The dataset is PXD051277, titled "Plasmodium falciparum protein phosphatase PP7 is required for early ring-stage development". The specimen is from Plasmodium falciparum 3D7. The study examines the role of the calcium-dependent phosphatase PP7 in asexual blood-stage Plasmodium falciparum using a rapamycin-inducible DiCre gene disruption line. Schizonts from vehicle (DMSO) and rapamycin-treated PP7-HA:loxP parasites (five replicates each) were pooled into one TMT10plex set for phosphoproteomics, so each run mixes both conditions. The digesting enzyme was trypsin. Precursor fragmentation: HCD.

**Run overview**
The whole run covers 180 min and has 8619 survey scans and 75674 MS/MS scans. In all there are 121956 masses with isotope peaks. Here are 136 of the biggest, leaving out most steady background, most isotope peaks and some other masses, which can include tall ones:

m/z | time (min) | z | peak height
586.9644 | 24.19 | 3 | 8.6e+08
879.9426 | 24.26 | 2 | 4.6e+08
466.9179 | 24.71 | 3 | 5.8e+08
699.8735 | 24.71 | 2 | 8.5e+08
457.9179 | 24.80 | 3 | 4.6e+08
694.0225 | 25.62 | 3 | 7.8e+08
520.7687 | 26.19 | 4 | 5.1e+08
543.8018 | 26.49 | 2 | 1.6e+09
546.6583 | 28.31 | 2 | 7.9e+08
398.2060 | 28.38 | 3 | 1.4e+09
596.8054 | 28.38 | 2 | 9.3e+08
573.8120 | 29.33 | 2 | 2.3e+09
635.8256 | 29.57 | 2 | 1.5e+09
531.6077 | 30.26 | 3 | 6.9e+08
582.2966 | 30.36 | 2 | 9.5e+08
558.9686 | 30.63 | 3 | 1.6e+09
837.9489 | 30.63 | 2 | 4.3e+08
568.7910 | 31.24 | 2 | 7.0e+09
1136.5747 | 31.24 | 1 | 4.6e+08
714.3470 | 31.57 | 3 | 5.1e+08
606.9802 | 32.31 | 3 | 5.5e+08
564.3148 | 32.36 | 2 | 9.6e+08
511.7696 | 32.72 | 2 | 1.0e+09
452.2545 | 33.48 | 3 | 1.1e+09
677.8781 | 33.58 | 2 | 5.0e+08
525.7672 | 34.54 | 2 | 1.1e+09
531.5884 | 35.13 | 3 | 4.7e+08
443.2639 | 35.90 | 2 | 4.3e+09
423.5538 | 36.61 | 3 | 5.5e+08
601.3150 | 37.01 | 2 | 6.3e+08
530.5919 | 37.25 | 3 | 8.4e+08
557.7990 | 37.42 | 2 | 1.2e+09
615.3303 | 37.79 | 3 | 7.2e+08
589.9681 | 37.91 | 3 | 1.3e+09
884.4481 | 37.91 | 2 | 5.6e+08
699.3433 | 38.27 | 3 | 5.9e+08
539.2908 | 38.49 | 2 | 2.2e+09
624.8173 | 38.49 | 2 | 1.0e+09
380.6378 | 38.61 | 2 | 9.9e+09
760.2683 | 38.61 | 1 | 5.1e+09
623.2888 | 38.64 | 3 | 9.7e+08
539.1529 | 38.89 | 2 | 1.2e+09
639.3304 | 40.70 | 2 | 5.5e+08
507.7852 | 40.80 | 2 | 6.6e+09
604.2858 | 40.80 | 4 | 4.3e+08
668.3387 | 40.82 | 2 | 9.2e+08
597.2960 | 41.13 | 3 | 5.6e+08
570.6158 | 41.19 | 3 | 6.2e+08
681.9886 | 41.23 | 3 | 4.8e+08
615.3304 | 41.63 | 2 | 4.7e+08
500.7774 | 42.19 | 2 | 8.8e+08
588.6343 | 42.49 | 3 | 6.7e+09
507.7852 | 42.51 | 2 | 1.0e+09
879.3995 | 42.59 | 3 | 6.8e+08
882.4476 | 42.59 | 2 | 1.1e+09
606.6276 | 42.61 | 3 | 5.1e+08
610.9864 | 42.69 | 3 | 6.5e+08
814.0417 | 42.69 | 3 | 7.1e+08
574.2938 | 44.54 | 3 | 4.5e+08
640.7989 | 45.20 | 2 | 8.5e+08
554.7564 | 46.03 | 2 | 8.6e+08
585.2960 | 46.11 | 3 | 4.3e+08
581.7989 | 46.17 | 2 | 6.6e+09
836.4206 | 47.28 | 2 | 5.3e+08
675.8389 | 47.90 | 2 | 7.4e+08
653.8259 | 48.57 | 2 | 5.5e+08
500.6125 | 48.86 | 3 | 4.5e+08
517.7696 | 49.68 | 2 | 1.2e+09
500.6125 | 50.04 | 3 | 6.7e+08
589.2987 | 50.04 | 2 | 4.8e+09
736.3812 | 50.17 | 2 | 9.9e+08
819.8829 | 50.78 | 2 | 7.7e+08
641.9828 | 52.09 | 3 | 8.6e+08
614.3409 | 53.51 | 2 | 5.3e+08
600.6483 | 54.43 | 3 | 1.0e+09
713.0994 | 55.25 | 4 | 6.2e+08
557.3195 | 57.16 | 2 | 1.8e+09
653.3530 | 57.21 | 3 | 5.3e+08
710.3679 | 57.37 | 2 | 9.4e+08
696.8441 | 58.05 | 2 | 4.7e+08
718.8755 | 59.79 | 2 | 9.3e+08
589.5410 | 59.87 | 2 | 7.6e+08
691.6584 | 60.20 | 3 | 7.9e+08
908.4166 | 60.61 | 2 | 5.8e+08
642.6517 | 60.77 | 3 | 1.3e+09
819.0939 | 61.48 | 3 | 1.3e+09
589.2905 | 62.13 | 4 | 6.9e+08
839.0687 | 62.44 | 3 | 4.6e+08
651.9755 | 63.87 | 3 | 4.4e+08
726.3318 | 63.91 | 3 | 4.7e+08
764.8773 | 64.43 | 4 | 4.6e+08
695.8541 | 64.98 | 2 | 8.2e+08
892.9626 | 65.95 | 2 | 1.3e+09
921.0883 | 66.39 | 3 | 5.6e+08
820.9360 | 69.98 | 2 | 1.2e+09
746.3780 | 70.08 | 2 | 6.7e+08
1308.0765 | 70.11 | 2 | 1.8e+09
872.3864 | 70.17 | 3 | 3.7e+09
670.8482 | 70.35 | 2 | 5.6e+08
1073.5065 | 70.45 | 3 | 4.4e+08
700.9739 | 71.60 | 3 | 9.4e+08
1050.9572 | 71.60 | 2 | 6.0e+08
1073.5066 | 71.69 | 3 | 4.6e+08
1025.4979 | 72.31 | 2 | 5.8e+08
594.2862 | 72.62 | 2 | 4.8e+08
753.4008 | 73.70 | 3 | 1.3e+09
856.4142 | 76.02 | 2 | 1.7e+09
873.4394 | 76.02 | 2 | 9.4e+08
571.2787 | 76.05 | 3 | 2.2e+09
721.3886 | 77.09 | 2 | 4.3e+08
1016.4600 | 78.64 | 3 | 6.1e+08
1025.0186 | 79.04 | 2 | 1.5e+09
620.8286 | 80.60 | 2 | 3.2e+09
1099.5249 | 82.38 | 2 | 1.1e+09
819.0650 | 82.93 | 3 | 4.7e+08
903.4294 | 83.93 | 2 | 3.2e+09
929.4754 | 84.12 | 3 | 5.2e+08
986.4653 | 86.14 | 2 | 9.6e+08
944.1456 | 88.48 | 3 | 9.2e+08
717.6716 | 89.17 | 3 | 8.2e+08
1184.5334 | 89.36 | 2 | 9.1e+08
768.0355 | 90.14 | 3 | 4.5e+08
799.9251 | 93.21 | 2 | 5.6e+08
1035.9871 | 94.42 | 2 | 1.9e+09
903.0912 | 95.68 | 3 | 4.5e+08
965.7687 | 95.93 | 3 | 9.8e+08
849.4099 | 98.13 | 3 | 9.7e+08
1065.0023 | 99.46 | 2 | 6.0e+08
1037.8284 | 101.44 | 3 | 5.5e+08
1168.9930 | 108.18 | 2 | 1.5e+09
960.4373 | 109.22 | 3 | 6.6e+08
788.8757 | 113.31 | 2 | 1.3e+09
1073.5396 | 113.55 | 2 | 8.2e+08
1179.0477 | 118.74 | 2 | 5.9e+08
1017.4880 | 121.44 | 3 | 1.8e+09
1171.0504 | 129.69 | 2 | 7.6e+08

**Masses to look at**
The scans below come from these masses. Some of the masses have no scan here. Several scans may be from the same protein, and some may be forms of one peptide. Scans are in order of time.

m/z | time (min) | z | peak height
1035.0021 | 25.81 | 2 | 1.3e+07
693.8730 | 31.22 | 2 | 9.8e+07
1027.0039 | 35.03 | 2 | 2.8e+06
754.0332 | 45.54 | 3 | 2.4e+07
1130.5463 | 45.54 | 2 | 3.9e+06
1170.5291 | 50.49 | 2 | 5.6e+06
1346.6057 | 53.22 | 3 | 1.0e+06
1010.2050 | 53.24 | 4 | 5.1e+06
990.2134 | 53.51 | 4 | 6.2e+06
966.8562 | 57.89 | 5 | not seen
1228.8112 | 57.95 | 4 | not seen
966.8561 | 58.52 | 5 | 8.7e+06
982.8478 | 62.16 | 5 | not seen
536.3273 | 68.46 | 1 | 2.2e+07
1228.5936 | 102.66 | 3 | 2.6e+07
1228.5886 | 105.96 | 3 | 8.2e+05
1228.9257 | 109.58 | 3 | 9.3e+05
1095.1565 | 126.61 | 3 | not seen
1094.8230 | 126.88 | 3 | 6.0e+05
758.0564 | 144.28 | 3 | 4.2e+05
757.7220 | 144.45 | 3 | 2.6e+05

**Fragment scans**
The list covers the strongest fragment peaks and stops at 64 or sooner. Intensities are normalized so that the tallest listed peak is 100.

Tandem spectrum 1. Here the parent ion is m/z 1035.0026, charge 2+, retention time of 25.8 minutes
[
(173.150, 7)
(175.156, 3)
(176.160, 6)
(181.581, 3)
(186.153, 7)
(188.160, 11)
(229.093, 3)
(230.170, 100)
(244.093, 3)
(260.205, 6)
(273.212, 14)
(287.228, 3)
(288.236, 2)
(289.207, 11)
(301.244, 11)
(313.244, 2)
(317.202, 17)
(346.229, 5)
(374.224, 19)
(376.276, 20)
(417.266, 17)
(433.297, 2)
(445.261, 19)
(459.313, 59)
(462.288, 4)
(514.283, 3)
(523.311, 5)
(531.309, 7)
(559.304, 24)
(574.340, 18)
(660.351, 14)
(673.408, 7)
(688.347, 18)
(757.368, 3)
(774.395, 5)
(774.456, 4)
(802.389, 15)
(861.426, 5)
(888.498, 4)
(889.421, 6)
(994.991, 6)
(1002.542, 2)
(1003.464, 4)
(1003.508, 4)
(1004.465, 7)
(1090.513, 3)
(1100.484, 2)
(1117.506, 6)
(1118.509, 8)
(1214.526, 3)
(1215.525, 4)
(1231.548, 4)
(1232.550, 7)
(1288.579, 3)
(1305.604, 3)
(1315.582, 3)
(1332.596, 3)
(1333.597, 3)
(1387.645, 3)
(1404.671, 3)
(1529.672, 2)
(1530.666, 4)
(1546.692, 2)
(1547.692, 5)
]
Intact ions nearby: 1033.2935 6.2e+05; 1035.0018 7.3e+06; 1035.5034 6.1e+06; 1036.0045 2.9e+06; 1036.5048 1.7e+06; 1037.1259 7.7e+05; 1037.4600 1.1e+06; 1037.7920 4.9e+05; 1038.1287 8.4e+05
Call: (tmt)-SGANENSNNNTVDM(ox)K(tmt)
Conf.: 0.99
Also possible: nothing close
From: 26S proteasome regulatory subunit RPN2, putative (PF3D7_1466300, Q8IKH3)
Ion assignments:
376.276,y1 +K(tmt)
523.311,y2 +M(ox)
317.202,b1 +(tmt)-S
374.224,b2 +G
445.261,b3 +A
559.304,b4 +N
688.347,b5 +E
802.389,b6 +N
889.421,b7 +S
1003.464,b8 +N
1117.506,b9 +N
1231.548,b10 +N
1332.596,b11 +T
1546.692,b13 +VD
459.313,y2-CH4SO
574.340,y3-CH4SO
673.408,y4-CH4SO
774.456,y5-CH4SO
888.498,y6-CH4SO
1002.542,y7-CH4SO
1100.484,b9-NH3
1214.526,b10-NH3
1315.582,b11-NH3
1529.672,b13-NH3
289.207,a1
346.229,a2
417.266,a3
531.309,a4
660.351,a5
774.395,a6
861.426,a7
230.170,tag ion
1118.509,b9 M+1
1215.525,b10-NH3 M+1
1333.597,b11 M+1
1530.666,b13-NH3 M+1

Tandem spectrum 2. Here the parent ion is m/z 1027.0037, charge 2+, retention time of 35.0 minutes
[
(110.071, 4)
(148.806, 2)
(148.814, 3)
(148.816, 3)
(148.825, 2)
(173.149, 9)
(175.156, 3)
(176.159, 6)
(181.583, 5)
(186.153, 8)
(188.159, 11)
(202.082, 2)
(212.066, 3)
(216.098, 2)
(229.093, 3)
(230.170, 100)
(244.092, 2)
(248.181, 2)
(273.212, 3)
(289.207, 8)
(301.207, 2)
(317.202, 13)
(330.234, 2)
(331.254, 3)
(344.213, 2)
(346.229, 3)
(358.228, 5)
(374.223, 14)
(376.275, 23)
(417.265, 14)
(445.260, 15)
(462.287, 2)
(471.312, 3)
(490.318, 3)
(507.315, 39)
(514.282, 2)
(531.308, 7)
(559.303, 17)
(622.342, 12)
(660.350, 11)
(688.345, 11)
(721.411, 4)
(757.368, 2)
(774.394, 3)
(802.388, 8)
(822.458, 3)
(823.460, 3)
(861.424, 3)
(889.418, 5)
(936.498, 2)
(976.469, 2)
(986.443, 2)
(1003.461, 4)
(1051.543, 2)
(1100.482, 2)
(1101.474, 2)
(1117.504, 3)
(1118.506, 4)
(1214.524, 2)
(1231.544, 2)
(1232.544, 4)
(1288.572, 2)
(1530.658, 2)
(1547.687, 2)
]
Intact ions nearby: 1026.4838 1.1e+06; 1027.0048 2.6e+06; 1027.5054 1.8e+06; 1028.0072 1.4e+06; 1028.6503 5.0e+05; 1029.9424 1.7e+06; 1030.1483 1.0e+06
Compared with scan 1, the neutral mass is about 16.00 Da lighter. Shared peaks include that scan's b4, b5, b6, b7, b8, b9, b10 and y1. Moved by the same mass: scan 1's y2 to 507.315.
Call: (tmt)-SGANENSNNNTVDMK(tmt)
Conf.: 0.99
Also possible: nothing close
From: 26S proteasome regulatory subunit RPN2, putative (PF3D7_1466300, Q8IKH3)
Ion assignments:
376.275,y1 +K(tmt)
507.315,y2 +M
622.342,y3 +D
721.411,y4 +V
822.458,y5 +T
936.498,y6 +N
317.202,b1 +(tmt)-S
374.223,b2 +G
445.260,b3 +A
559.303,b4 +N
688.345,b5 +E
802.388,b6 +N
889.418,b7 +S
1003.461,b8 +N
1117.504,b9 +N
1231.544,b10 +N
986.443,b8-NH3
1100.482,b9-NH3
1214.524,b10-NH3
289.207,a1
346.229,a2
417.265,a3
531.308,a4
660.350,a5
774.394,a6
861.424,a7
202.082,internal NS
216.098,internal NT
229.093,internal NN
244.092,internal NE
230.170,tag ion
823.460,y5 M+1

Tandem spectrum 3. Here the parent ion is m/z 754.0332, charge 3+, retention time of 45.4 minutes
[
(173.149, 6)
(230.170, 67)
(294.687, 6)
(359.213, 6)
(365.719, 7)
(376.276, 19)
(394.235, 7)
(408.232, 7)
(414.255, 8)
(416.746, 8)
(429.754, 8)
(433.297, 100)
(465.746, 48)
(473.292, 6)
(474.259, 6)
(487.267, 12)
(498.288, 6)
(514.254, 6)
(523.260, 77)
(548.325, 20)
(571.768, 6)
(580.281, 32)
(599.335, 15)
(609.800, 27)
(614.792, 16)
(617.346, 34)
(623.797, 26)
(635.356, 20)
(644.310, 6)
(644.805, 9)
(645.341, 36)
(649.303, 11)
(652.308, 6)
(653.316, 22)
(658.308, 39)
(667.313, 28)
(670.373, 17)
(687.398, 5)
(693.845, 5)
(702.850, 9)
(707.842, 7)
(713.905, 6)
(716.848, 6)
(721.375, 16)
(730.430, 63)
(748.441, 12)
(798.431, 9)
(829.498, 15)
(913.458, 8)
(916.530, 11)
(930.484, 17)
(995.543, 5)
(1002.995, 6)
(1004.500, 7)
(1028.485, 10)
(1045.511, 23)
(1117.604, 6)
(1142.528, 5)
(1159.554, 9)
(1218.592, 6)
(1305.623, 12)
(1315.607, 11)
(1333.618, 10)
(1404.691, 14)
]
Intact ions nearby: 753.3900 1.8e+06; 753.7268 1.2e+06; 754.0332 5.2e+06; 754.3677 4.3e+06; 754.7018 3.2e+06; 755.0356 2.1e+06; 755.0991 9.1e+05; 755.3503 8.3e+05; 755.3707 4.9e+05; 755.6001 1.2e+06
Call: (tmt)-ERTAQDDNSSVLS(ph)DGK(tmt)
Conf.: 0.95
Also possible: nothing close
From: 26S proteasome regulatory subunit RPN2, putative (PF3D7_1466300, Q8IKH3)
Ion assignments:
376.276,y1 +K(tmt)
433.297,y2 +G
548.325,y3 +D
359.213,b1 +(tmt)-E
687.398,b4 +RTA
408.232,b5^2 +Q
930.484,b6 +D
465.746,b6^2
1045.511,b7 +D
523.260,b7^2
1159.554,b8 +N
580.281,b8^2
623.797,b9^2 +S
1333.618,b10 +S
667.313,b10^2
716.848,b11^2 +V
617.346,y4-H3PO4
730.430,y5-H3PO4
365.719,y5-H3PO4^2
829.498,y6-H3PO4
916.530,y7-H3PO4
1117.604,y9-H3PO4
498.288,b2-NH3
599.335,b3-NH3
670.373,b4-NH3
798.431,b5-NH3
913.458,b6-NH3
1028.485,b7-NH3
514.254,b7-H2O^2
1142.528,b8-NH3
571.768,b8-NH3^2
614.792,b9-H2O^2
1315.607,b10-H2O
658.308,b10-H2O^2
707.842,b11-H2O^2
1305.623,a10
721.375,parent-H3PO4^3
230.170,tag ion

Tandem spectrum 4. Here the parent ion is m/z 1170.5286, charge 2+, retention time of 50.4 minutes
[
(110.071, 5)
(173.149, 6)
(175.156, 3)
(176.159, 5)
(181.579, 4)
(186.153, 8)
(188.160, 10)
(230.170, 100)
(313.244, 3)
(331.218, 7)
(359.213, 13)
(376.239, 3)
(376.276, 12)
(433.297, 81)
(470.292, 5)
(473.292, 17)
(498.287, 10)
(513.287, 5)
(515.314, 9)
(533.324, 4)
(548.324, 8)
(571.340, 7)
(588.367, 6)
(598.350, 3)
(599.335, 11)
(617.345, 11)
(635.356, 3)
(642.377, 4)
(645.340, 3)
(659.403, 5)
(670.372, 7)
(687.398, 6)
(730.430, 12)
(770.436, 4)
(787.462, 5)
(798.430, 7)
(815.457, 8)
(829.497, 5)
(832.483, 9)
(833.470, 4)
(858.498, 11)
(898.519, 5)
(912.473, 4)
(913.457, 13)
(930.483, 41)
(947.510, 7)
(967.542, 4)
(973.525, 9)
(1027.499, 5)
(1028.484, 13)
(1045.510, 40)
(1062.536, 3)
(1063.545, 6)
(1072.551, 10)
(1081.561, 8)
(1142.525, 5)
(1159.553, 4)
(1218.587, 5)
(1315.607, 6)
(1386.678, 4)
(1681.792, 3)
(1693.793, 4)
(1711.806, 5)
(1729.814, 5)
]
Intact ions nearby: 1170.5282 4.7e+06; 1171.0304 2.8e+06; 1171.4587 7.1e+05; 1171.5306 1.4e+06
Compared with scan 3, this peptide measures about 79.96 Da heavier. Recurring here: that scan's b1, b4, b6, b7, b8, y1, y2 and y3.
Call: (tmt)-ERTAQDDNSS(ph)VLS(ph)DGK(tmt)
Conf.: 0.65
Also possible: (tmt)-ERTAQDDNS(ph)SVLS(ph)DGK(tmt) (0.30)
From: 26S proteasome regulatory subunit RPN2, putative (PF3D7_1466300, Q8IKH3)
Ion assignments, taking the likeliest candidate:
376.276,y1 +K(tmt)
433.297,y2 +G
548.324,y3 +D
359.213,b1 +(tmt)-E
515.314,b2 +R
687.398,b4 +TA
815.457,b5 +Q
930.483,b6 +D
1045.510,b7 +D
1159.553,b8 +N
617.345,y4-H3PO4
730.430,y5-H3PO4
829.497,y6-H3PO4
498.287,b2-NH3
598.350,b3-H2O
599.335,b3-NH3
670.372,b4-NH3
798.430,b5-NH3
912.473,b6-H2O
913.457,b6-NH3
1027.499,b7-H2O
1028.484,b7-NH3
1142.525,b8-NH3
1315.607,b10-H3PO4
331.218,a1
588.367,a3
659.403,a4
787.462,a5
230.170,tag ion

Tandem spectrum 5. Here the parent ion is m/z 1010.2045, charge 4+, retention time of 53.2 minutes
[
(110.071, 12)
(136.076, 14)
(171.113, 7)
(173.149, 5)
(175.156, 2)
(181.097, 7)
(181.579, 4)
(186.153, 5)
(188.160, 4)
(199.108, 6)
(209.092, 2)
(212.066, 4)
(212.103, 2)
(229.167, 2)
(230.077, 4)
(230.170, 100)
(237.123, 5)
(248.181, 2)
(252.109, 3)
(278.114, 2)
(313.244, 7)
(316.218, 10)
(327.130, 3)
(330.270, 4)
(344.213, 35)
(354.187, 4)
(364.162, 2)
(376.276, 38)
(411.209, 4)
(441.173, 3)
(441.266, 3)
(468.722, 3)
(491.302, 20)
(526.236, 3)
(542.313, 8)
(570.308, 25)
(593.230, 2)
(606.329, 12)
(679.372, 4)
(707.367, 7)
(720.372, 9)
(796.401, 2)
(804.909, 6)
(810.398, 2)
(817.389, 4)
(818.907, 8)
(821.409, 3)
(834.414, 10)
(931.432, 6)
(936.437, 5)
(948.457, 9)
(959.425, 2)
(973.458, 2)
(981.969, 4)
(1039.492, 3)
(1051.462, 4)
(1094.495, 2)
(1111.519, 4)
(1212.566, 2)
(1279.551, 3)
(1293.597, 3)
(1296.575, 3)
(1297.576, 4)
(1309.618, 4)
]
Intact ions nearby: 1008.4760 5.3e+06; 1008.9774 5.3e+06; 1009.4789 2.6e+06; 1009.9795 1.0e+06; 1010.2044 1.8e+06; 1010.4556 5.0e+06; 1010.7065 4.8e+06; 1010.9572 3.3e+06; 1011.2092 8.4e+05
Call: (tmt)-NPEHNDDNNK(tmt)PNDNLT(ph)NDEPTYNNNDDK(tmt)
Conf.: 0.98
Also possible: nothing close
From: 26S proteasome regulatory subunit RPN2, putative (PF3D7_1466300, Q8IKH3)
Ion assignments:
376.276,y1 +K(tmt)
491.302,y2 +D
606.329,y3 +D
720.372,y4 +N
834.414,y5 +N
948.457,y6 +N
1111.519,y7 +Y
1212.566,y8 +T
1309.618,y9 +P
344.213,b1 +(tmt)-N
441.266,b2 +P
570.308,b3 +E
707.367,b4 +H
354.187,b4^2
821.409,b5 +N
411.209,b5^2
936.437,b6 +D
468.722,b6^2
1051.462,b7 +D
526.236,b7^2
1279.551,b9 +NN
818.907,b10^2 +K(tmt)
981.969,b13^2 +PND
817.389,y5-NH3
931.432,y6-NH3
1094.495,y7-NH3
810.398,b10-NH3^2
973.458,b13-NH3^2
316.218,a1
542.313,a3
679.372,a4
171.113,internal PT-CO
181.097,internal PT-H2O
199.108,internal PT
212.103,internal PN
230.077,internal ND
252.109,internal HN
278.114,internal YN
327.130,internal PND
364.162,internal PEH
441.173,internal PNDN
593.230,internal PEHND
110.071,immonium H
136.076,immonium Y
230.170,tag ion

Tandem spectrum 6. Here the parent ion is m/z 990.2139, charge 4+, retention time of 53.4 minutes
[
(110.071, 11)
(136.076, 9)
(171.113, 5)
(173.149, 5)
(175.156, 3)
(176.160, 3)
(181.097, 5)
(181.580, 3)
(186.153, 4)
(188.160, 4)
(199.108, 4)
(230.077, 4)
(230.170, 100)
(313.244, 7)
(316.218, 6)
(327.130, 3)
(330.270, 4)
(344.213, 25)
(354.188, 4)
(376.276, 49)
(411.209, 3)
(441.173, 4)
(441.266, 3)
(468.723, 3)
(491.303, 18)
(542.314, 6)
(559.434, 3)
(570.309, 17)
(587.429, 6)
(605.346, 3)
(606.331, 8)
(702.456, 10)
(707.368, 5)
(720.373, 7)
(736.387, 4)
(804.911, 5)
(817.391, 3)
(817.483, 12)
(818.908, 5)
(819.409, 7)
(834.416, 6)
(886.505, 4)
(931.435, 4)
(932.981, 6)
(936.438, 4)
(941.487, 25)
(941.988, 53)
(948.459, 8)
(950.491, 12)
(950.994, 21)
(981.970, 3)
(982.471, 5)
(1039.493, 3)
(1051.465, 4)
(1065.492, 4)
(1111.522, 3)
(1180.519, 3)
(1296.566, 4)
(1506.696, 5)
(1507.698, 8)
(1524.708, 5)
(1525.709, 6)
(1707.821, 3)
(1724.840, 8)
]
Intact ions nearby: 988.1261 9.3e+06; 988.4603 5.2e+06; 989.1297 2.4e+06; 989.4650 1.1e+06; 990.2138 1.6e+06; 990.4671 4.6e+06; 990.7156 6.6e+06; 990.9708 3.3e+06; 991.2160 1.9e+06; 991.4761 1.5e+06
Relative to scan 5, the neutral mass is about 79.96 Da lighter. Shared peaks include that scan's b13^2, y1, y2, y3, y4, y5, y6 and y7.
Call: (tmt)-NPEHNDDNNK(tmt)PNDNLTNDEPTYNNNDDK(tmt)
Conf.: 0.99
Also possible: nothing close
From: 26S proteasome regulatory subunit RPN2, putative (PF3D7_1466300, Q8IKH3)
Ion assignments:
376.276,y1 +K(tmt)
491.303,y2 +D
606.331,y3 +D
720.373,y4 +N
834.416,y5 +N
948.459,y6 +N
1111.522,y7 +Y
344.213,b1 +(tmt)-N
441.266,b2 +P
570.309,b3 +E
707.368,b4 +H
354.188,b4^2
411.209,b5^2 +N
936.438,b6 +D
468.723,b6^2
1051.465,b7 +D
818.908,b10^2 +NNK(tmt)
981.970,b13^2 +PND
817.391,y5-NH3
931.435,y6-NH3
316.218,a1
542.314,a3
327.130,internal PND
441.173,internal PNDN
110.071,immonium H
136.076,immonium Y
230.170,tag ion
819.409,b10^2 M+1
982.471,b13^2 M+1

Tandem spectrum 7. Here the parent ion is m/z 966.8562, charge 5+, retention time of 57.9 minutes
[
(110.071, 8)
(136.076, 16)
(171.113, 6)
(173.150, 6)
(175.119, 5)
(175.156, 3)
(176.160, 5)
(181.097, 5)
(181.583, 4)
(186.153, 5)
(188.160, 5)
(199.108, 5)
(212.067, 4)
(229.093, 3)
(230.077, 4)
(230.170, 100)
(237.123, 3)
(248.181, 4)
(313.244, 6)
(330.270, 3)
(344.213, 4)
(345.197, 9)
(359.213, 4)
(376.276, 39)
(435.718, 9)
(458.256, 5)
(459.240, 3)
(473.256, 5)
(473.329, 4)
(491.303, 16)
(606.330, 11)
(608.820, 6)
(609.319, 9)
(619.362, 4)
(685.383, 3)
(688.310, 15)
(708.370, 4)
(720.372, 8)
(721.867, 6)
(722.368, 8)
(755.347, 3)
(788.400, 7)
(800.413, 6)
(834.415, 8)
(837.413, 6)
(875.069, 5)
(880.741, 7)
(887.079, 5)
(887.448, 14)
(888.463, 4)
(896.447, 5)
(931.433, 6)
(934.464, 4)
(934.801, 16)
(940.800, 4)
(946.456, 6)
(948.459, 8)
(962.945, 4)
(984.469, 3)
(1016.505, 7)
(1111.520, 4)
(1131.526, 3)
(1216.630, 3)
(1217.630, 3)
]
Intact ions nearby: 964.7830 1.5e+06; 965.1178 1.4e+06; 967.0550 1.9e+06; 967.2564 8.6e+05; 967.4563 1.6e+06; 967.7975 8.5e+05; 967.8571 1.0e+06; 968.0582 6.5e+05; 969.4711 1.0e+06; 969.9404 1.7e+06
Compared with scan 6, the neutral mass is about 872.42 Da heavier. The peaks in common include scan 6's y1, y2, y3, y4, y5, y6 and y7. Shifted by that mass: scan 6's b1 to 1216.630 (b7 here).
Call: (tmt)-DNNDGK(tmt)NPEHNDDNNK(tmt)PNDNLTNDEPTYNNNDDK(tmt)
Conf.: 0.90
Also possible: nothing close
From: 26S proteasome regulatory subunit RPN2, putative (PF3D7_1466300, Q8IKH3)
Ion assignments:
376.276,y1 +K(tmt)
491.303,y2 +D
606.330,y3 +D
720.372,y4 +N
834.415,y5 +N
948.459,y6 +N
1111.520,y7 +Y
345.197,b1 +(tmt)-D
459.240,b2 +N
688.310,b4 +ND
1216.630,b7 +GK(tmt)N
608.820,b7^2
721.867,b9^2 +PE
1131.526,b24^3
931.433,y6-NH3
110.071,immonium H
136.076,immonium Y
230.170,tag ion
609.319,b7^2 M+1
722.368,b9^2 M+1
1217.630,b7 M+1

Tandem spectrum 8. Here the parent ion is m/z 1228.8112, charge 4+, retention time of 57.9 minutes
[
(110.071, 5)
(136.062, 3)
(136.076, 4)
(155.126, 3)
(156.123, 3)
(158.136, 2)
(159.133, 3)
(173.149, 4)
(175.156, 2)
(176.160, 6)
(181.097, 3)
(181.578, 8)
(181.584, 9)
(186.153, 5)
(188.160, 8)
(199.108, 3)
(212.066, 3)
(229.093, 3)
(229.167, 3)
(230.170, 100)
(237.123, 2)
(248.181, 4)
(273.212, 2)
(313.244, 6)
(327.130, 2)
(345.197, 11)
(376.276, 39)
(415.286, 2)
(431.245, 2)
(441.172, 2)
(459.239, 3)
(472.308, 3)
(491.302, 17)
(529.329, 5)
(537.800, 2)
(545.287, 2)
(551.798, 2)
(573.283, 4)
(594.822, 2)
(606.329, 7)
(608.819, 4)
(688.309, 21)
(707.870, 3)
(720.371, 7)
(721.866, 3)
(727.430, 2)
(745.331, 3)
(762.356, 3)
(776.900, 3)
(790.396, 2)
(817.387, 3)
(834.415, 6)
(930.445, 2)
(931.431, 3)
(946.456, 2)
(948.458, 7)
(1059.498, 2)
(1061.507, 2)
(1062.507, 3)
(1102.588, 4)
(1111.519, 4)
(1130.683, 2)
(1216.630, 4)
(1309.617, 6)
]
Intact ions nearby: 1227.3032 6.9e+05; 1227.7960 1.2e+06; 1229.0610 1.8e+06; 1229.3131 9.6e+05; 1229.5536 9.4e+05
Call: (tmt)-DNNDGK(tmt)NPEHNDDNNK(tmt)PNDNLT(ph)NDEPTYNNNDDK(tmt) as its M+2 isotope
Conf.: 0.75
Also possible: nothing close
From: 26S proteasome regulatory subunit RPN2, putative (PF3D7_1466300, Q8IKH3), if the peptide is right
Ion assignments:
376.276,y1 +K(tmt)
491.302,y2 +D
606.329,y3 +D
720.371,y4 +N
834.415,y5 +N
948.458,y6 +N
1111.519,y7 +Y
1309.617,y9 +PT
345.197,b1 +(tmt)-D
459.239,b2 +N
573.283,b3 +N
688.309,b4 +D
745.331,b5 +G
1102.588,b6 +K(tmt)
551.798,b6^2
1216.630,b7 +N
608.819,b7^2
721.866,b9^2 +PE
790.396,b10^2 +H
817.387,y5-NH3
930.445,y6-H2O
931.431,y6-NH3
431.245,a2
545.287,a3
181.097,internal PT-H2O
199.108,internal PT
229.093,internal NN
327.130,internal PND
415.286,internal GK(tmt)
441.172,internal PNDN
472.308,internal K(tmt)N
529.329,internal GK(tmt)N
110.071,immonium H
136.076,immonium Y
230.170,tag ion

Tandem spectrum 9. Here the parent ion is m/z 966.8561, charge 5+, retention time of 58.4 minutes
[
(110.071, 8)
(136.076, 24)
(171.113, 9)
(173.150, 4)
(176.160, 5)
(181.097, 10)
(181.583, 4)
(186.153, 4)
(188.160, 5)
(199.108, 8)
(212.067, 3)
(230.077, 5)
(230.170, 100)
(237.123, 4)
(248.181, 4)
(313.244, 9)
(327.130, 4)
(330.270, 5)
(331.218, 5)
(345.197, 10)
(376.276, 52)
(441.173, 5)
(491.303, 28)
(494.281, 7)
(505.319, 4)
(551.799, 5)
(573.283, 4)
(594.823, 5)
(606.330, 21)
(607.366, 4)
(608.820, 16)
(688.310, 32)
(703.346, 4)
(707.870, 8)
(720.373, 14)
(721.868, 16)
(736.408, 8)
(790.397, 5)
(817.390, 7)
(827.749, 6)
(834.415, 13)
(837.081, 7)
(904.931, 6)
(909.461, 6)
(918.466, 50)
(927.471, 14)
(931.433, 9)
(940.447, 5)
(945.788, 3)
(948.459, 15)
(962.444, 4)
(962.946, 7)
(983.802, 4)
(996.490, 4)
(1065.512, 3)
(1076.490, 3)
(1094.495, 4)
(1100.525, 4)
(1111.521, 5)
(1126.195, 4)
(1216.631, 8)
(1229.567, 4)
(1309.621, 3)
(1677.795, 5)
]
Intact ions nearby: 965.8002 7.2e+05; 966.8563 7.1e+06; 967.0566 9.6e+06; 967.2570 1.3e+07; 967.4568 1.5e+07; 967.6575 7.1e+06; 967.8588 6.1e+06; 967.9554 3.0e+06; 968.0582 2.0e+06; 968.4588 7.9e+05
The same precursor as scan 7. Recurring here: scan 7's b9^2, y1, y2, y3, y4, y5, y6 and y7.
Call: (tmt)-DNNDGK(tmt)NPEHNDDNNK(tmt)PNDNLTNDEPTYNNNDDK(tmt)
Conf.: 0.99
Also possible: nothing close
From: 26S proteasome regulatory subunit RPN2, putative (PF3D7_1466300, Q8IKH3)
Ion assignments:
376.276,y1 +K(tmt)
491.303,y2 +D
606.330,y3 +D
720.373,y4 +N
834.415,y5 +N
948.459,y6 +N
1111.521,y7 +Y
1309.621,y9 +PT
345.197,b1 +(tmt)-D
573.283,b3 +NN
688.310,b4 +D
551.799,b6^2 +GK(tmt)
1216.631,b7 +N
608.820,b7^2
721.868,b9^2 +PE
790.397,b10^2 +H
904.931,b12^2 +ND
962.444,b13^2 +D
1076.490,b15^2 +NN
837.081,b16^3 +K(tmt)
945.788,b19^3 +PND
983.802,b20^3 +N
703.346,y4-NH3
817.390,y5-NH3
931.433,y6-NH3
1094.495,y7-NH3
171.113,internal PT-CO
181.097,internal PT-H2O
199.108,internal PT
230.077,internal ND
327.130,internal PND
441.173,internal PNDN
110.071,immonium H
136.076,immonium Y
230.170,tag ion
962.946,b13^2 M+1

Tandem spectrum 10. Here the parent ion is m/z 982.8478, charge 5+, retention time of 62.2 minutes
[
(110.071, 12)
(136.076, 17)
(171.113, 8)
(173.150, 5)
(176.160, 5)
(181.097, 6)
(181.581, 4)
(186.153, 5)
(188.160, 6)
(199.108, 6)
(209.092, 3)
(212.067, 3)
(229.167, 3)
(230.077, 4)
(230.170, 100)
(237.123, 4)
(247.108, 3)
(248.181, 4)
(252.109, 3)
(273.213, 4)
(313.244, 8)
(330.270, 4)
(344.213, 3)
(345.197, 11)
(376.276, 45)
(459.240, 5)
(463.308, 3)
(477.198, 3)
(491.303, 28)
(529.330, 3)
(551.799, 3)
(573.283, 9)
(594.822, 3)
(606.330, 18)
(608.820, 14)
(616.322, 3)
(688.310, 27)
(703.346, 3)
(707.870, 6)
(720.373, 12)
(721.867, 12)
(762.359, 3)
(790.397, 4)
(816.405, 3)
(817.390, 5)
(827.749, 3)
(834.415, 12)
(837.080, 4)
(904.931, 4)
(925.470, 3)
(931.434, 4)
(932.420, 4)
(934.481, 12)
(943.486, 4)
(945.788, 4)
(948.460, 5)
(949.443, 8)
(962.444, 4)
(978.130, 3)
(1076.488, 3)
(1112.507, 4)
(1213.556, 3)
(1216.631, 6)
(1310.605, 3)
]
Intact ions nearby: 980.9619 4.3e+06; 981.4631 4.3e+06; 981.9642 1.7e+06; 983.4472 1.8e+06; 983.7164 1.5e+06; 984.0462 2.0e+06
Call: (tmt)-DNNDGK(tmt)NPEHNDDNNK(tmt)PNDNLTNDEPT(ph)YNNNDDK(tmt)
Conf.: 0.50
Also possible: (tmt)-DNNDGK(tmt)NPEHNDDNNK(tmt)PNDNLT(ph)NDEPTYNNNDDK(tmt) (0.40); (tmt)-DNNDGK(tmt)NPEHNDDNNK(tmt)PNDNLTNDEPTY(ph)NNNDDK(tmt) (0.10)
From: 26S proteasome regulatory subunit RPN2, putative (PF3D7_1466300, Q8IKH3)
Ion assignments, taking the likeliest candidate:
376.276,y1 +K(tmt)
491.303,y2 +D
606.330,y3 +D
720.373,y4 +N
834.415,y5 +N
948.460,y6 +N
345.197,b1 +(tmt)-D
459.240,b2 +N
573.283,b3 +N
688.310,b4 +D
551.799,b6^2 +GK(tmt)
1216.631,b7 +N
608.820,b7^2
721.867,b9^2 +PE
790.397,b10^2 +H
904.931,b12^2 +ND
962.444,b13^2 +D
1076.488,b15^2 +NN
837.080,b16^3 +K(tmt)
945.788,b19^3 +PND
703.346,y4-NH3
816.405,y5-H2O
817.390,y5-NH3
931.434,y6-NH3
230.077,internal ND
252.109,internal HN
529.330,internal GK(tmt)N
110.071,immonium H
136.076,immonium Y
230.170,tag ion

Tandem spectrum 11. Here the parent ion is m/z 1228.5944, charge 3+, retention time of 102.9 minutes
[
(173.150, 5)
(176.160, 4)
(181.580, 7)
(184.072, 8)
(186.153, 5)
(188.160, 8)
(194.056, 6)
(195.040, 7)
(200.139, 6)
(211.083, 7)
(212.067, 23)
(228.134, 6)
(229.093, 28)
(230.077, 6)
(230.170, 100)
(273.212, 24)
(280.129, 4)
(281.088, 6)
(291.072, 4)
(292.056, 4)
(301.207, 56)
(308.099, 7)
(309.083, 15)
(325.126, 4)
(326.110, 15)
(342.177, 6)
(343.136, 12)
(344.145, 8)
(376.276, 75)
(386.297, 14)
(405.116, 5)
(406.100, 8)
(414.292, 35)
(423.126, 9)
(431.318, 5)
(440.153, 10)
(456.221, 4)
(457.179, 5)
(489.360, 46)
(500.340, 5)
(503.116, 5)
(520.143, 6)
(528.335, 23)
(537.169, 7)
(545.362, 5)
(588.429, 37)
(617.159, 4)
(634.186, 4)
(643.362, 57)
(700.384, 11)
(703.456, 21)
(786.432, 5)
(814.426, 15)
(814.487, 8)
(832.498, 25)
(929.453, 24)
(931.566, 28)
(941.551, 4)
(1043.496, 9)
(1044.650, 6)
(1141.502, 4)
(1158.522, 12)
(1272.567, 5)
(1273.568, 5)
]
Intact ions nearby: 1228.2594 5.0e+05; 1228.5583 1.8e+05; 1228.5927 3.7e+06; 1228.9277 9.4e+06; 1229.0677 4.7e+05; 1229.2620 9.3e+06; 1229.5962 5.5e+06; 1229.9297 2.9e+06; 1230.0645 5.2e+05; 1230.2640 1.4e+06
Call: (tmt)-AINDGNDNDNNNNNNINNNNNNIVEDVLK(tmt)
Conf.: 0.99
Also possible: nothing close
From: 26S proteasome regulatory subunit RPN2, putative (PF3D7_1466300, Q8IKH3)
Ion assignments:
376.276,y1 +K(tmt)
489.360,y2 +L
588.429,y3 +V
703.456,y4 +D
832.498,y5 +E
931.566,y6 +V
1044.650,y7 +I
301.207,b1 +(tmt)-A
414.292,b2 +I
528.335,b3 +N
643.362,b4 +D
700.384,b5 +G
814.426,b6 +N
929.453,b7 +D
1043.496,b8 +N
1158.522,b9 +D
1272.567,b10 +N
814.487,y5-H2O
1141.502,b9-NH3
273.212,a1
386.297,a2
500.340,a3
786.432,a6
200.139,internal IN-CO
228.134,internal IN
229.093,internal NN
230.077,internal ND
342.177,internal NNI
343.136,internal NNN
344.145,internal VED
456.221,internal NNNI
457.179,internal NNNN
230.170,tag ion
1273.568,b10 M+1

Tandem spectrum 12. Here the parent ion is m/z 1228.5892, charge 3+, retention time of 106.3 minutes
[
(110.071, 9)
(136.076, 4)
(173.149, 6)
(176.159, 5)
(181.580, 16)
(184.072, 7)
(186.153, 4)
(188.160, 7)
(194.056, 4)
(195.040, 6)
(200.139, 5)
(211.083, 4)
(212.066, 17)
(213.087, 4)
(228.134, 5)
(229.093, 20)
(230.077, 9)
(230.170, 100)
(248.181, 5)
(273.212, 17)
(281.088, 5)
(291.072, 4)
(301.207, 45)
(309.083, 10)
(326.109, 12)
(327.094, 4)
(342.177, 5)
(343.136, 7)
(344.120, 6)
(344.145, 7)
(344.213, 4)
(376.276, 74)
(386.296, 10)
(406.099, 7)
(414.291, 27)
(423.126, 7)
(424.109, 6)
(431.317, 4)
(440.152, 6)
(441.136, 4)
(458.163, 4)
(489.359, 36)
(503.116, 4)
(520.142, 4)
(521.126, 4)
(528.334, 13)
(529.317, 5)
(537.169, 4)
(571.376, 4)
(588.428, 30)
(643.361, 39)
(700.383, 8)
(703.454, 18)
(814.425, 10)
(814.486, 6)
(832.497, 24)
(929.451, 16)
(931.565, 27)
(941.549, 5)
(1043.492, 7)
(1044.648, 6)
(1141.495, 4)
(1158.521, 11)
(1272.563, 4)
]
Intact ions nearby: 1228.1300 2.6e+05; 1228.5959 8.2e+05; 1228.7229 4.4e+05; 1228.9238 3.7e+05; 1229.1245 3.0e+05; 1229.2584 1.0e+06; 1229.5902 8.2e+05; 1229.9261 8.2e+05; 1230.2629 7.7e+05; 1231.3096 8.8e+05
The same precursor as scan 11, but 3 min later. Shared peaks include that scan's b10, y1, y2, y3, y4, y5, y6 and y7.
Call: (tmt)-AINDGNDNDNNNNNNINNNNNNIVEDVLK(tmt)
Conf.: 0.99
Also possible: nothing close
From: 26S proteasome regulatory subunit RPN2, putative (PF3D7_1466300, Q8IKH3)
Ion assignments:
376.276,y1 +K(tmt)
489.359,y2 +L
588.428,y3 +V
703.454,y4 +D
832.497,y5 +E
931.565,y6 +V
1044.648,y7 +I
301.207,b1 +(tmt)-A
414.291,b2 +I
528.334,b3 +N
643.361,b4 +D
700.383,b5 +G
814.425,b6 +N
929.451,b7 +D
1043.492,b8 +N
1158.521,b9 +D
1272.563,b10 +N
814.486,y5-H2O
1141.495,b9-NH3
273.212,a1
386.296,a2
200.139,internal IN-CO
228.134,internal IN
229.093,internal NN
230.077,internal ND
342.177,internal NNI
343.136,internal NNN
344.120,internal NDN
344.145,internal VED
458.163,internal NDNN
230.170,tag ion

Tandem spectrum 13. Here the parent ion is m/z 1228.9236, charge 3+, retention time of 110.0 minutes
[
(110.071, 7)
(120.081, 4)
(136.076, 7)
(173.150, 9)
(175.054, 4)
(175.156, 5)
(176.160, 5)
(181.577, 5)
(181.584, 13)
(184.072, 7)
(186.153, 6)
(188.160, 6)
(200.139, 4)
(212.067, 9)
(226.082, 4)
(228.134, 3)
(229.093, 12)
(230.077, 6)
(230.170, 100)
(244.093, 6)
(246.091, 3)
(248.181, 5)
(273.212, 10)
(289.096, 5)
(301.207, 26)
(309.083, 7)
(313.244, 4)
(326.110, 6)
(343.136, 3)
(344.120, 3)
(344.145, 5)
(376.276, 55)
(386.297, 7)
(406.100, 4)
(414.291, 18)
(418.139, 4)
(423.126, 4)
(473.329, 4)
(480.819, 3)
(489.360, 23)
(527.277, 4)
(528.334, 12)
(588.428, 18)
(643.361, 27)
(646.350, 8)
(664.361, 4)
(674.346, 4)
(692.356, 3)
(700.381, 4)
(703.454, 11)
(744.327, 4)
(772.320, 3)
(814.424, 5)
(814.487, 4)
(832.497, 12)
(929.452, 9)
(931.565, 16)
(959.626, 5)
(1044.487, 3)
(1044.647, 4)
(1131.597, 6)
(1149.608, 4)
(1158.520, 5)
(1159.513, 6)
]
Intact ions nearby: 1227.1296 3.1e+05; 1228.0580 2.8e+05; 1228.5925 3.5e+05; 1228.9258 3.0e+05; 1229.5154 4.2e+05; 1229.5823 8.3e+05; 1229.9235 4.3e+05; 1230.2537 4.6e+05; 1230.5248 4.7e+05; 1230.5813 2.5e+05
Call: (tmt)-AINDGNDN(deam)DNNNNNNINNNNNNIVEDVLK(tmt)
Conf.: 0.15
Also possible: (tmt)-AINDGNDNDNNNNNNINNNNNNIVEDVLK(tmt) as its M+1 isotope (0.15); (tmt)-AINDGNDNDNNN(deam)NNNINNNNNNIVEDVLK(tmt) (0.05); (tmt)-AINDGNDNDNNNNNNIN(deam)NNNNNIVEDVLK(tmt) (0.05)
From: 26S proteasome regulatory subunit RPN2, putative (PF3D7_1466300, Q8IKH3), if the peptide is right
Ion assignments, taking the likeliest candidate:
376.276,y1 +K(tmt)
489.360,y2 +L
588.428,y3 +V
703.454,y4 +D
832.497,y5 +E
931.565,y6 +V
1044.647,y7 +I
301.207,b1 +(tmt)-A
414.291,b2 +I
528.334,b3 +N
643.361,b4 +D
700.381,b5 +G
814.424,b6 +N
929.452,b7 +D
1044.487,b8 +N(deam)
1159.513,b9 +D
814.487,y5-H2O
273.212,a1
386.297,a2
200.139,internal IN-CO
228.134,internal IN
229.093,internal NN
230.077,internal ND
343.136,internal NNN
344.120,internal DNN
344.145,internal VED
230.170,tag ion

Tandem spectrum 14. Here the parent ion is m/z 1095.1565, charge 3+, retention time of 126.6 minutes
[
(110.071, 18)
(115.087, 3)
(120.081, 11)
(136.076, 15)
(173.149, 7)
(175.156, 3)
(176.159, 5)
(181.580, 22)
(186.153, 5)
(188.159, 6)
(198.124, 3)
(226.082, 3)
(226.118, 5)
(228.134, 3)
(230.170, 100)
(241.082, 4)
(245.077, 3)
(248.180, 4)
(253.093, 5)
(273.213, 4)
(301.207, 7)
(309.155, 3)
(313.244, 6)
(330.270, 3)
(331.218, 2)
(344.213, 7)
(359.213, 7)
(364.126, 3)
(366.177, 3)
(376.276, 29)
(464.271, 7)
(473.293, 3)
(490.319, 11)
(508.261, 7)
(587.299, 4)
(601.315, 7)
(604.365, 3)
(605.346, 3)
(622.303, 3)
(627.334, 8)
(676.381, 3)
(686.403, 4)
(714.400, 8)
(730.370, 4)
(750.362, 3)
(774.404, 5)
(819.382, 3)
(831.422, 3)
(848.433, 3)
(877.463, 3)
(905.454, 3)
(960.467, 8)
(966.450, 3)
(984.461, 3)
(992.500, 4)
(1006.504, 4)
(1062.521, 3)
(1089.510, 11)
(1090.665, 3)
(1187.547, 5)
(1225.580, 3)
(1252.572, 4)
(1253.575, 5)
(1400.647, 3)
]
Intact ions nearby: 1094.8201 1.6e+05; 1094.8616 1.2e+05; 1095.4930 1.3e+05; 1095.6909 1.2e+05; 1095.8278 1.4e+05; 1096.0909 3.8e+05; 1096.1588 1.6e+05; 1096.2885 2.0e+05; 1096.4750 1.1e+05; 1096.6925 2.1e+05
Call: (tmt)-AYYFGEEYFVTT(ph)PQEENNDADNK(tmt) as its M+1 isotope
Conf.: 0.80
Also possible: (tmt)-AYYFGEEYFVT(ph)TPQEENNDADNK(tmt) as its M+1 isotope (0.20)
From: 26S proteasome regulatory subunit RPN2, putative (PF3D7_1466300, Q8IKH3)
Ion assignments, taking the likeliest candidate:
376.276,y1 +K(tmt)
490.319,y2 +N
605.346,y3 +D
676.381,y4 +A
905.454,y6 +ND
301.207,b1 +(tmt)-A
464.271,b2 +Y
627.334,b3 +Y
774.404,b4 +F
831.422,b5 +G
960.467,b6 +E
1089.510,b7 +E
1252.572,b8 +Y
473.293,y2-NH3
273.213,a1
120.081,immonium F
136.076,immonium Y
230.170,tag ion
1253.575,b8 M+1

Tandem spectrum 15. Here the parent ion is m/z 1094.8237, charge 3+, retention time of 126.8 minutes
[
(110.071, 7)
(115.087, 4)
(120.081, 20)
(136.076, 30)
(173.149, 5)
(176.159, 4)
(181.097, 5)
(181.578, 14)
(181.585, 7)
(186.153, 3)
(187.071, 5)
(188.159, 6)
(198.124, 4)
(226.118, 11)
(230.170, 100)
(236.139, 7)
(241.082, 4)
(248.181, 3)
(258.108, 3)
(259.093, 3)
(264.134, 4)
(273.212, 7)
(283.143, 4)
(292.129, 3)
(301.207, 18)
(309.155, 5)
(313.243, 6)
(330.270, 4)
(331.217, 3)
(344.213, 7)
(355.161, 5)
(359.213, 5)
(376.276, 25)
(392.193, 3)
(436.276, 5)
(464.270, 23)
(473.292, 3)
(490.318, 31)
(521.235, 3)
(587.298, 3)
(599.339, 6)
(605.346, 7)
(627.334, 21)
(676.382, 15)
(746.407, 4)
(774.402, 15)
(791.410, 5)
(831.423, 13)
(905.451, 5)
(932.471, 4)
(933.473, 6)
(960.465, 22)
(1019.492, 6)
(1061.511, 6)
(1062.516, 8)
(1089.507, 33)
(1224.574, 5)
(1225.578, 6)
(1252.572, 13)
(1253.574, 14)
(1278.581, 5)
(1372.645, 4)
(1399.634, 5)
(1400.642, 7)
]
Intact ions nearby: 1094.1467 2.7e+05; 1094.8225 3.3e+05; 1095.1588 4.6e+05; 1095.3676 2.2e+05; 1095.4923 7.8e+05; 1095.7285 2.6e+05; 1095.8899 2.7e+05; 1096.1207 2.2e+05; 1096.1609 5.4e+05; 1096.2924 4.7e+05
Call: (tmt)-AYYFGEEYFVTT(ph)PQEENNDADNK(tmt)
Conf.: 0.75
Also possible: (tmt)-AYYFGEEYFVT(ph)TPQEENNDADNK(tmt) (0.20)
From: 26S proteasome regulatory subunit RPN2, putative (PF3D7_1466300, Q8IKH3)
Ion assignments, taking the likeliest candidate:
376.276,y1 +K(tmt)
490.318,y2 +N
605.346,y3 +D
676.382,y4 +A
791.410,y5 +D
905.451,y6 +N
1019.492,y7 +N
301.207,b1 +(tmt)-A
464.270,b2 +Y
627.334,b3 +Y
774.402,b4 +F
831.423,b5 +G
960.465,b6 +E
1089.507,b7 +E
1252.572,b8 +Y
1399.634,b9 +F
473.292,y2-NH3
273.212,a1
436.276,a2
599.339,a3
746.407,a4
932.471,a6
1061.511,a7
1224.574,a8
187.071,internal GE
198.124,internal PQ-CO
226.118,internal PQ
241.082,internal EE-H2O
258.108,internal QE
259.093,internal EE
355.161,internal PQE
120.081,immonium F
136.076,immonium Y
230.170,tag ion
1062.516,a7 M+1
1225.578,a8 M+1
1253.574,b8 M+1
1400.642,b9 M+1

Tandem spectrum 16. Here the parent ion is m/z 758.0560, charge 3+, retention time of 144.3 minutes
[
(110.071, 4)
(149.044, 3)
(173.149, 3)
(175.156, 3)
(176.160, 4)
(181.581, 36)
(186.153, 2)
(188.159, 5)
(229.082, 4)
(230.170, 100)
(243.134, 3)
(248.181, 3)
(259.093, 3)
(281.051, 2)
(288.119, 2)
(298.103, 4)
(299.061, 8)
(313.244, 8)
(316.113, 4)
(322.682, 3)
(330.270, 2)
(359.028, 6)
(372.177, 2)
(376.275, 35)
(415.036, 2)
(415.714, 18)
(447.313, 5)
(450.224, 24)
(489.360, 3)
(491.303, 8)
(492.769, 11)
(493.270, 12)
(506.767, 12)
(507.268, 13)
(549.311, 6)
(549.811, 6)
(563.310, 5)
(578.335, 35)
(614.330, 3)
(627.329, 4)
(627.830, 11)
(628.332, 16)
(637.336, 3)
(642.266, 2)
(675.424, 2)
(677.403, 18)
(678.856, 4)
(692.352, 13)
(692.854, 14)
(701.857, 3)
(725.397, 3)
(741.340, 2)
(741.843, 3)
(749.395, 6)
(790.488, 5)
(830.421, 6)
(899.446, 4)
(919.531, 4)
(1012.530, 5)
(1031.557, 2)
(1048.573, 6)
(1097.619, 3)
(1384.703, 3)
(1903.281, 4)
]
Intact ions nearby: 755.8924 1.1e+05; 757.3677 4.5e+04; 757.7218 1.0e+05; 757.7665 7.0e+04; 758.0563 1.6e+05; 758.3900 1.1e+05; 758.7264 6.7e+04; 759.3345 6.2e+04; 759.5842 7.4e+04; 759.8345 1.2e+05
Call: (tmt)-EREADS(ph)LIEELVSDK(tmt) as its M+1 isotope
Conf.: 0.99
Also possible: nothing close
From: 26S proteasome regulatory subunit RPN2, putative (PF3D7_1466300, Q8IKH3)
Ion assignments:
376.275,y1 +K(tmt)
491.303,y2 +D
578.335,y3 +S
677.403,y4 +V
790.488,y5 +L
919.531,y6 +E
1048.573,y7 +E
322.682,b3^2 +(tmt)-ERE
830.421,b5 +AD
415.714,b5^2
741.340,b10^2
627.329,b3-NH3
899.446,b6-H3PO4
450.224,b6-H3PO4^2
1012.530,b7-H3PO4
506.767,b7-H3PO4^2
563.310,b8-H3PO4^2
627.830,b9-H3PO4^2
692.352,b10-H3PO4^2
298.103,internal EAD-H2O
316.113,internal EAD
372.177,internal IEE
230.170,tag ion
507.268,b7-H3PO4^2 M+1
628.332,b9-H3PO4^2 M+1
692.854,b10-H3PO4^2 M+1
741.843,b10^2 M+1

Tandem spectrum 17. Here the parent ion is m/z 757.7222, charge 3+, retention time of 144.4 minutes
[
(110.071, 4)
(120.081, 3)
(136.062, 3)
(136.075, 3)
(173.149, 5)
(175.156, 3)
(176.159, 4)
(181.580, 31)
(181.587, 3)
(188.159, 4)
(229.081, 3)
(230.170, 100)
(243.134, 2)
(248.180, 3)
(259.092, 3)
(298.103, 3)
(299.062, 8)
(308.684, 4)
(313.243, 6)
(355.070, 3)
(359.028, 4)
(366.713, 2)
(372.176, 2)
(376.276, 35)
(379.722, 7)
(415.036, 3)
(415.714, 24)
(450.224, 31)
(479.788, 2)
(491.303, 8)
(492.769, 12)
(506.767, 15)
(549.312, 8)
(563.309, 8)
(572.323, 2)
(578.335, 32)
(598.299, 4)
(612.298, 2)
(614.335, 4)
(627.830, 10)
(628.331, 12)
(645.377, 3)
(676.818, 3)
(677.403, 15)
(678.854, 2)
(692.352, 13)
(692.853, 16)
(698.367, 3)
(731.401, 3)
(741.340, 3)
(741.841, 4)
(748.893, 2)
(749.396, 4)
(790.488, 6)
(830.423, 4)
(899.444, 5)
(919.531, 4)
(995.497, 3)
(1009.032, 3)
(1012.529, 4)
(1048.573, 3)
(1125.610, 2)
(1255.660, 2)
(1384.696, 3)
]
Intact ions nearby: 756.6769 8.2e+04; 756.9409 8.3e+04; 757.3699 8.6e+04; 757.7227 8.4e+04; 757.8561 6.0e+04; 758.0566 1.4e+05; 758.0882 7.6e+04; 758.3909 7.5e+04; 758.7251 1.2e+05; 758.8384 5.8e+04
Call: (tmt)-EREADS(ph)LIEELVSDK(tmt)
Conf.: 0.99
Also possible: nothing close
From: 26S proteasome regulatory subunit RPN2, putative (PF3D7_1466300, Q8IKH3)
Ion assignments:
376.276,y1 +K(tmt)
491.303,y2 +D
578.335,y3 +S
677.403,y4 +V
790.488,y5 +L
919.531,y6 +E
1048.573,y7 +E
830.423,b5
415.714,b5^2
612.298,b8^2 +S(ph)LI
676.818,b9^2 +E
741.340,b10^2 +E
572.323,y8-H2O^2
698.367,b4-NH3
899.444,b6-H3PO4
450.224,b6-H3PO4^2
1012.529,b7-H3PO4
506.767,b7-H3PO4^2
1125.610,b8-H3PO4
563.309,b8-H3PO4^2
627.830,b9-H3PO4^2
692.352,b10-H3PO4^2
748.893,b11-H3PO4^2
243.134,internal IE
259.092,internal EE
372.176,internal IEE
230.170,tag ion
628.331,b9-H3PO4^2 M+1
692.853,b10-H3PO4^2 M+1
741.841,b10^2 M+1
749.396,b11-H3PO4^2 M+1

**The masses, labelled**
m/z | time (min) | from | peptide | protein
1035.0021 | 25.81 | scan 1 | (tmt)-SGANENSNNNTVDM(ox)K(tmt) | 26S proteasome regulatory subunit RPN2, putative (Q8IKH3)
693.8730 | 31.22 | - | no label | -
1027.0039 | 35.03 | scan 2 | (tmt)-SGANENSNNNTVDMK(tmt) | 26S proteasome regulatory subunit RPN2, putative (Q8IKH3)
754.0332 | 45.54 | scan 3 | (tmt)-ERTAQDDNSSVLS(ph)DGK(tmt) | 26S proteasome regulatory subunit RPN2, putative (Q8IKH3)
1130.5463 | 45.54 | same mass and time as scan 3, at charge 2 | (tmt)-ERTAQDDNSSVLS(ph)DGK(tmt) | 26S proteasome regulatory subunit RPN2, putative (Q8IKH3)
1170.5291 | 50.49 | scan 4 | (tmt)-ERTAQDDNSS(ph)VLS(ph)DGK(tmt) (site uncertain) | 26S proteasome regulatory subunit RPN2, putative (Q8IKH3)
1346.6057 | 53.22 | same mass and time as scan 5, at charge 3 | (tmt)-NPEHNDDNNK(tmt)PNDNLT(ph)NDEPTYNNNDDK(tmt) | 26S proteasome regulatory subunit RPN2, putative (Q8IKH3)
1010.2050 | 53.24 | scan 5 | (tmt)-NPEHNDDNNK(tmt)PNDNLT(ph)NDEPTYNNNDDK(tmt) | 26S proteasome regulatory subunit RPN2, putative (Q8IKH3)
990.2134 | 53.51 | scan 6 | (tmt)-NPEHNDDNNK(tmt)PNDNLTNDEPTYNNNDDK(tmt) | 26S proteasome regulatory subunit RPN2, putative (Q8IKH3)
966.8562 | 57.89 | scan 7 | (tmt)-DNNDGK(tmt)NPEHNDDNNK(tmt)PNDNLTNDEPTYNNNDDK(tmt) | 26S proteasome regulatory subunit RPN2, putative (Q8IKH3)
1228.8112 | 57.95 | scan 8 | (tmt)-DNNDGK(tmt)NPEHNDDNNK(tmt)PNDNLT(ph)NDEPTYNNNDDK(tmt) as its M+2 isotope (uncertain) | 26S proteasome regulatory subunit RPN2, putative (Q8IKH3), if the peptide is right
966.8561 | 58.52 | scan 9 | (tmt)-DNNDGK(tmt)NPEHNDDNNK(tmt)PNDNLTNDEPTYNNNDDK(tmt) | 26S proteasome regulatory subunit RPN2, putative (Q8IKH3)
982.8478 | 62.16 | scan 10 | (tmt)-DNNDGK(tmt)NPEHNDDNNK(tmt)PNDNLTNDEPT(ph)YNNNDDK(tmt) (site uncertain) | 26S proteasome regulatory subunit RPN2, putative (Q8IKH3)
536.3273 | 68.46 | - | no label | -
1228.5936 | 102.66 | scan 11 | (tmt)-AINDGNDNDNNNNNNINNNNNNIVEDVLK(tmt) | 26S proteasome regulatory subunit RPN2, putative (Q8IKH3)
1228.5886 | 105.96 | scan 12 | (tmt)-AINDGNDNDNNNNNNINNNNNNIVEDVLK(tmt) | 26S proteasome regulatory subunit RPN2, putative (Q8IKH3)
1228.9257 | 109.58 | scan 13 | (tmt)-AINDGNDN(deam)DNNNNNNINNNNNNIVEDVLK(tmt) (only a guess) | 26S proteasome regulatory subunit RPN2, putative (Q8IKH3), if the peptide is right
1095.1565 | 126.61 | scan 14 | (tmt)-AYYFGEEYFVTT(ph)PQEENNDADNK(tmt) as its M+1 isotope (site uncertain) | 26S proteasome regulatory subunit RPN2, putative (Q8IKH3)
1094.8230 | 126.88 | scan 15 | (tmt)-AYYFGEEYFVTT(ph)PQEENNDADNK(tmt) (site uncertain) | 26S proteasome regulatory subunit RPN2, putative (Q8IKH3)
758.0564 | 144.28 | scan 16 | (tmt)-EREADS(ph)LIEELVSDK(tmt) as its M+1 isotope | 26S proteasome regulatory subunit RPN2, putative (Q8IKH3)
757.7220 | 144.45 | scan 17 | (tmt)-EREADS(ph)LIEELVSDK(tmt) | 26S proteasome regulatory subunit RPN2, putative (Q8IKH3)

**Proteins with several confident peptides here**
- Scans 1, 2, 3, 4, 5, 6, 7, 9, 10, 11, 12, 14, 15, 16 and 17: 7 peptides of 26S proteasome regulatory subunit RPN2, putative (PF3D7_1466300, Q8IKH3). These scans cover residues 335-357, 380-442, 712-726, 1012-1027 and 1087-1101 of its 1172 residues. Scans 8 and 13 may belong here too.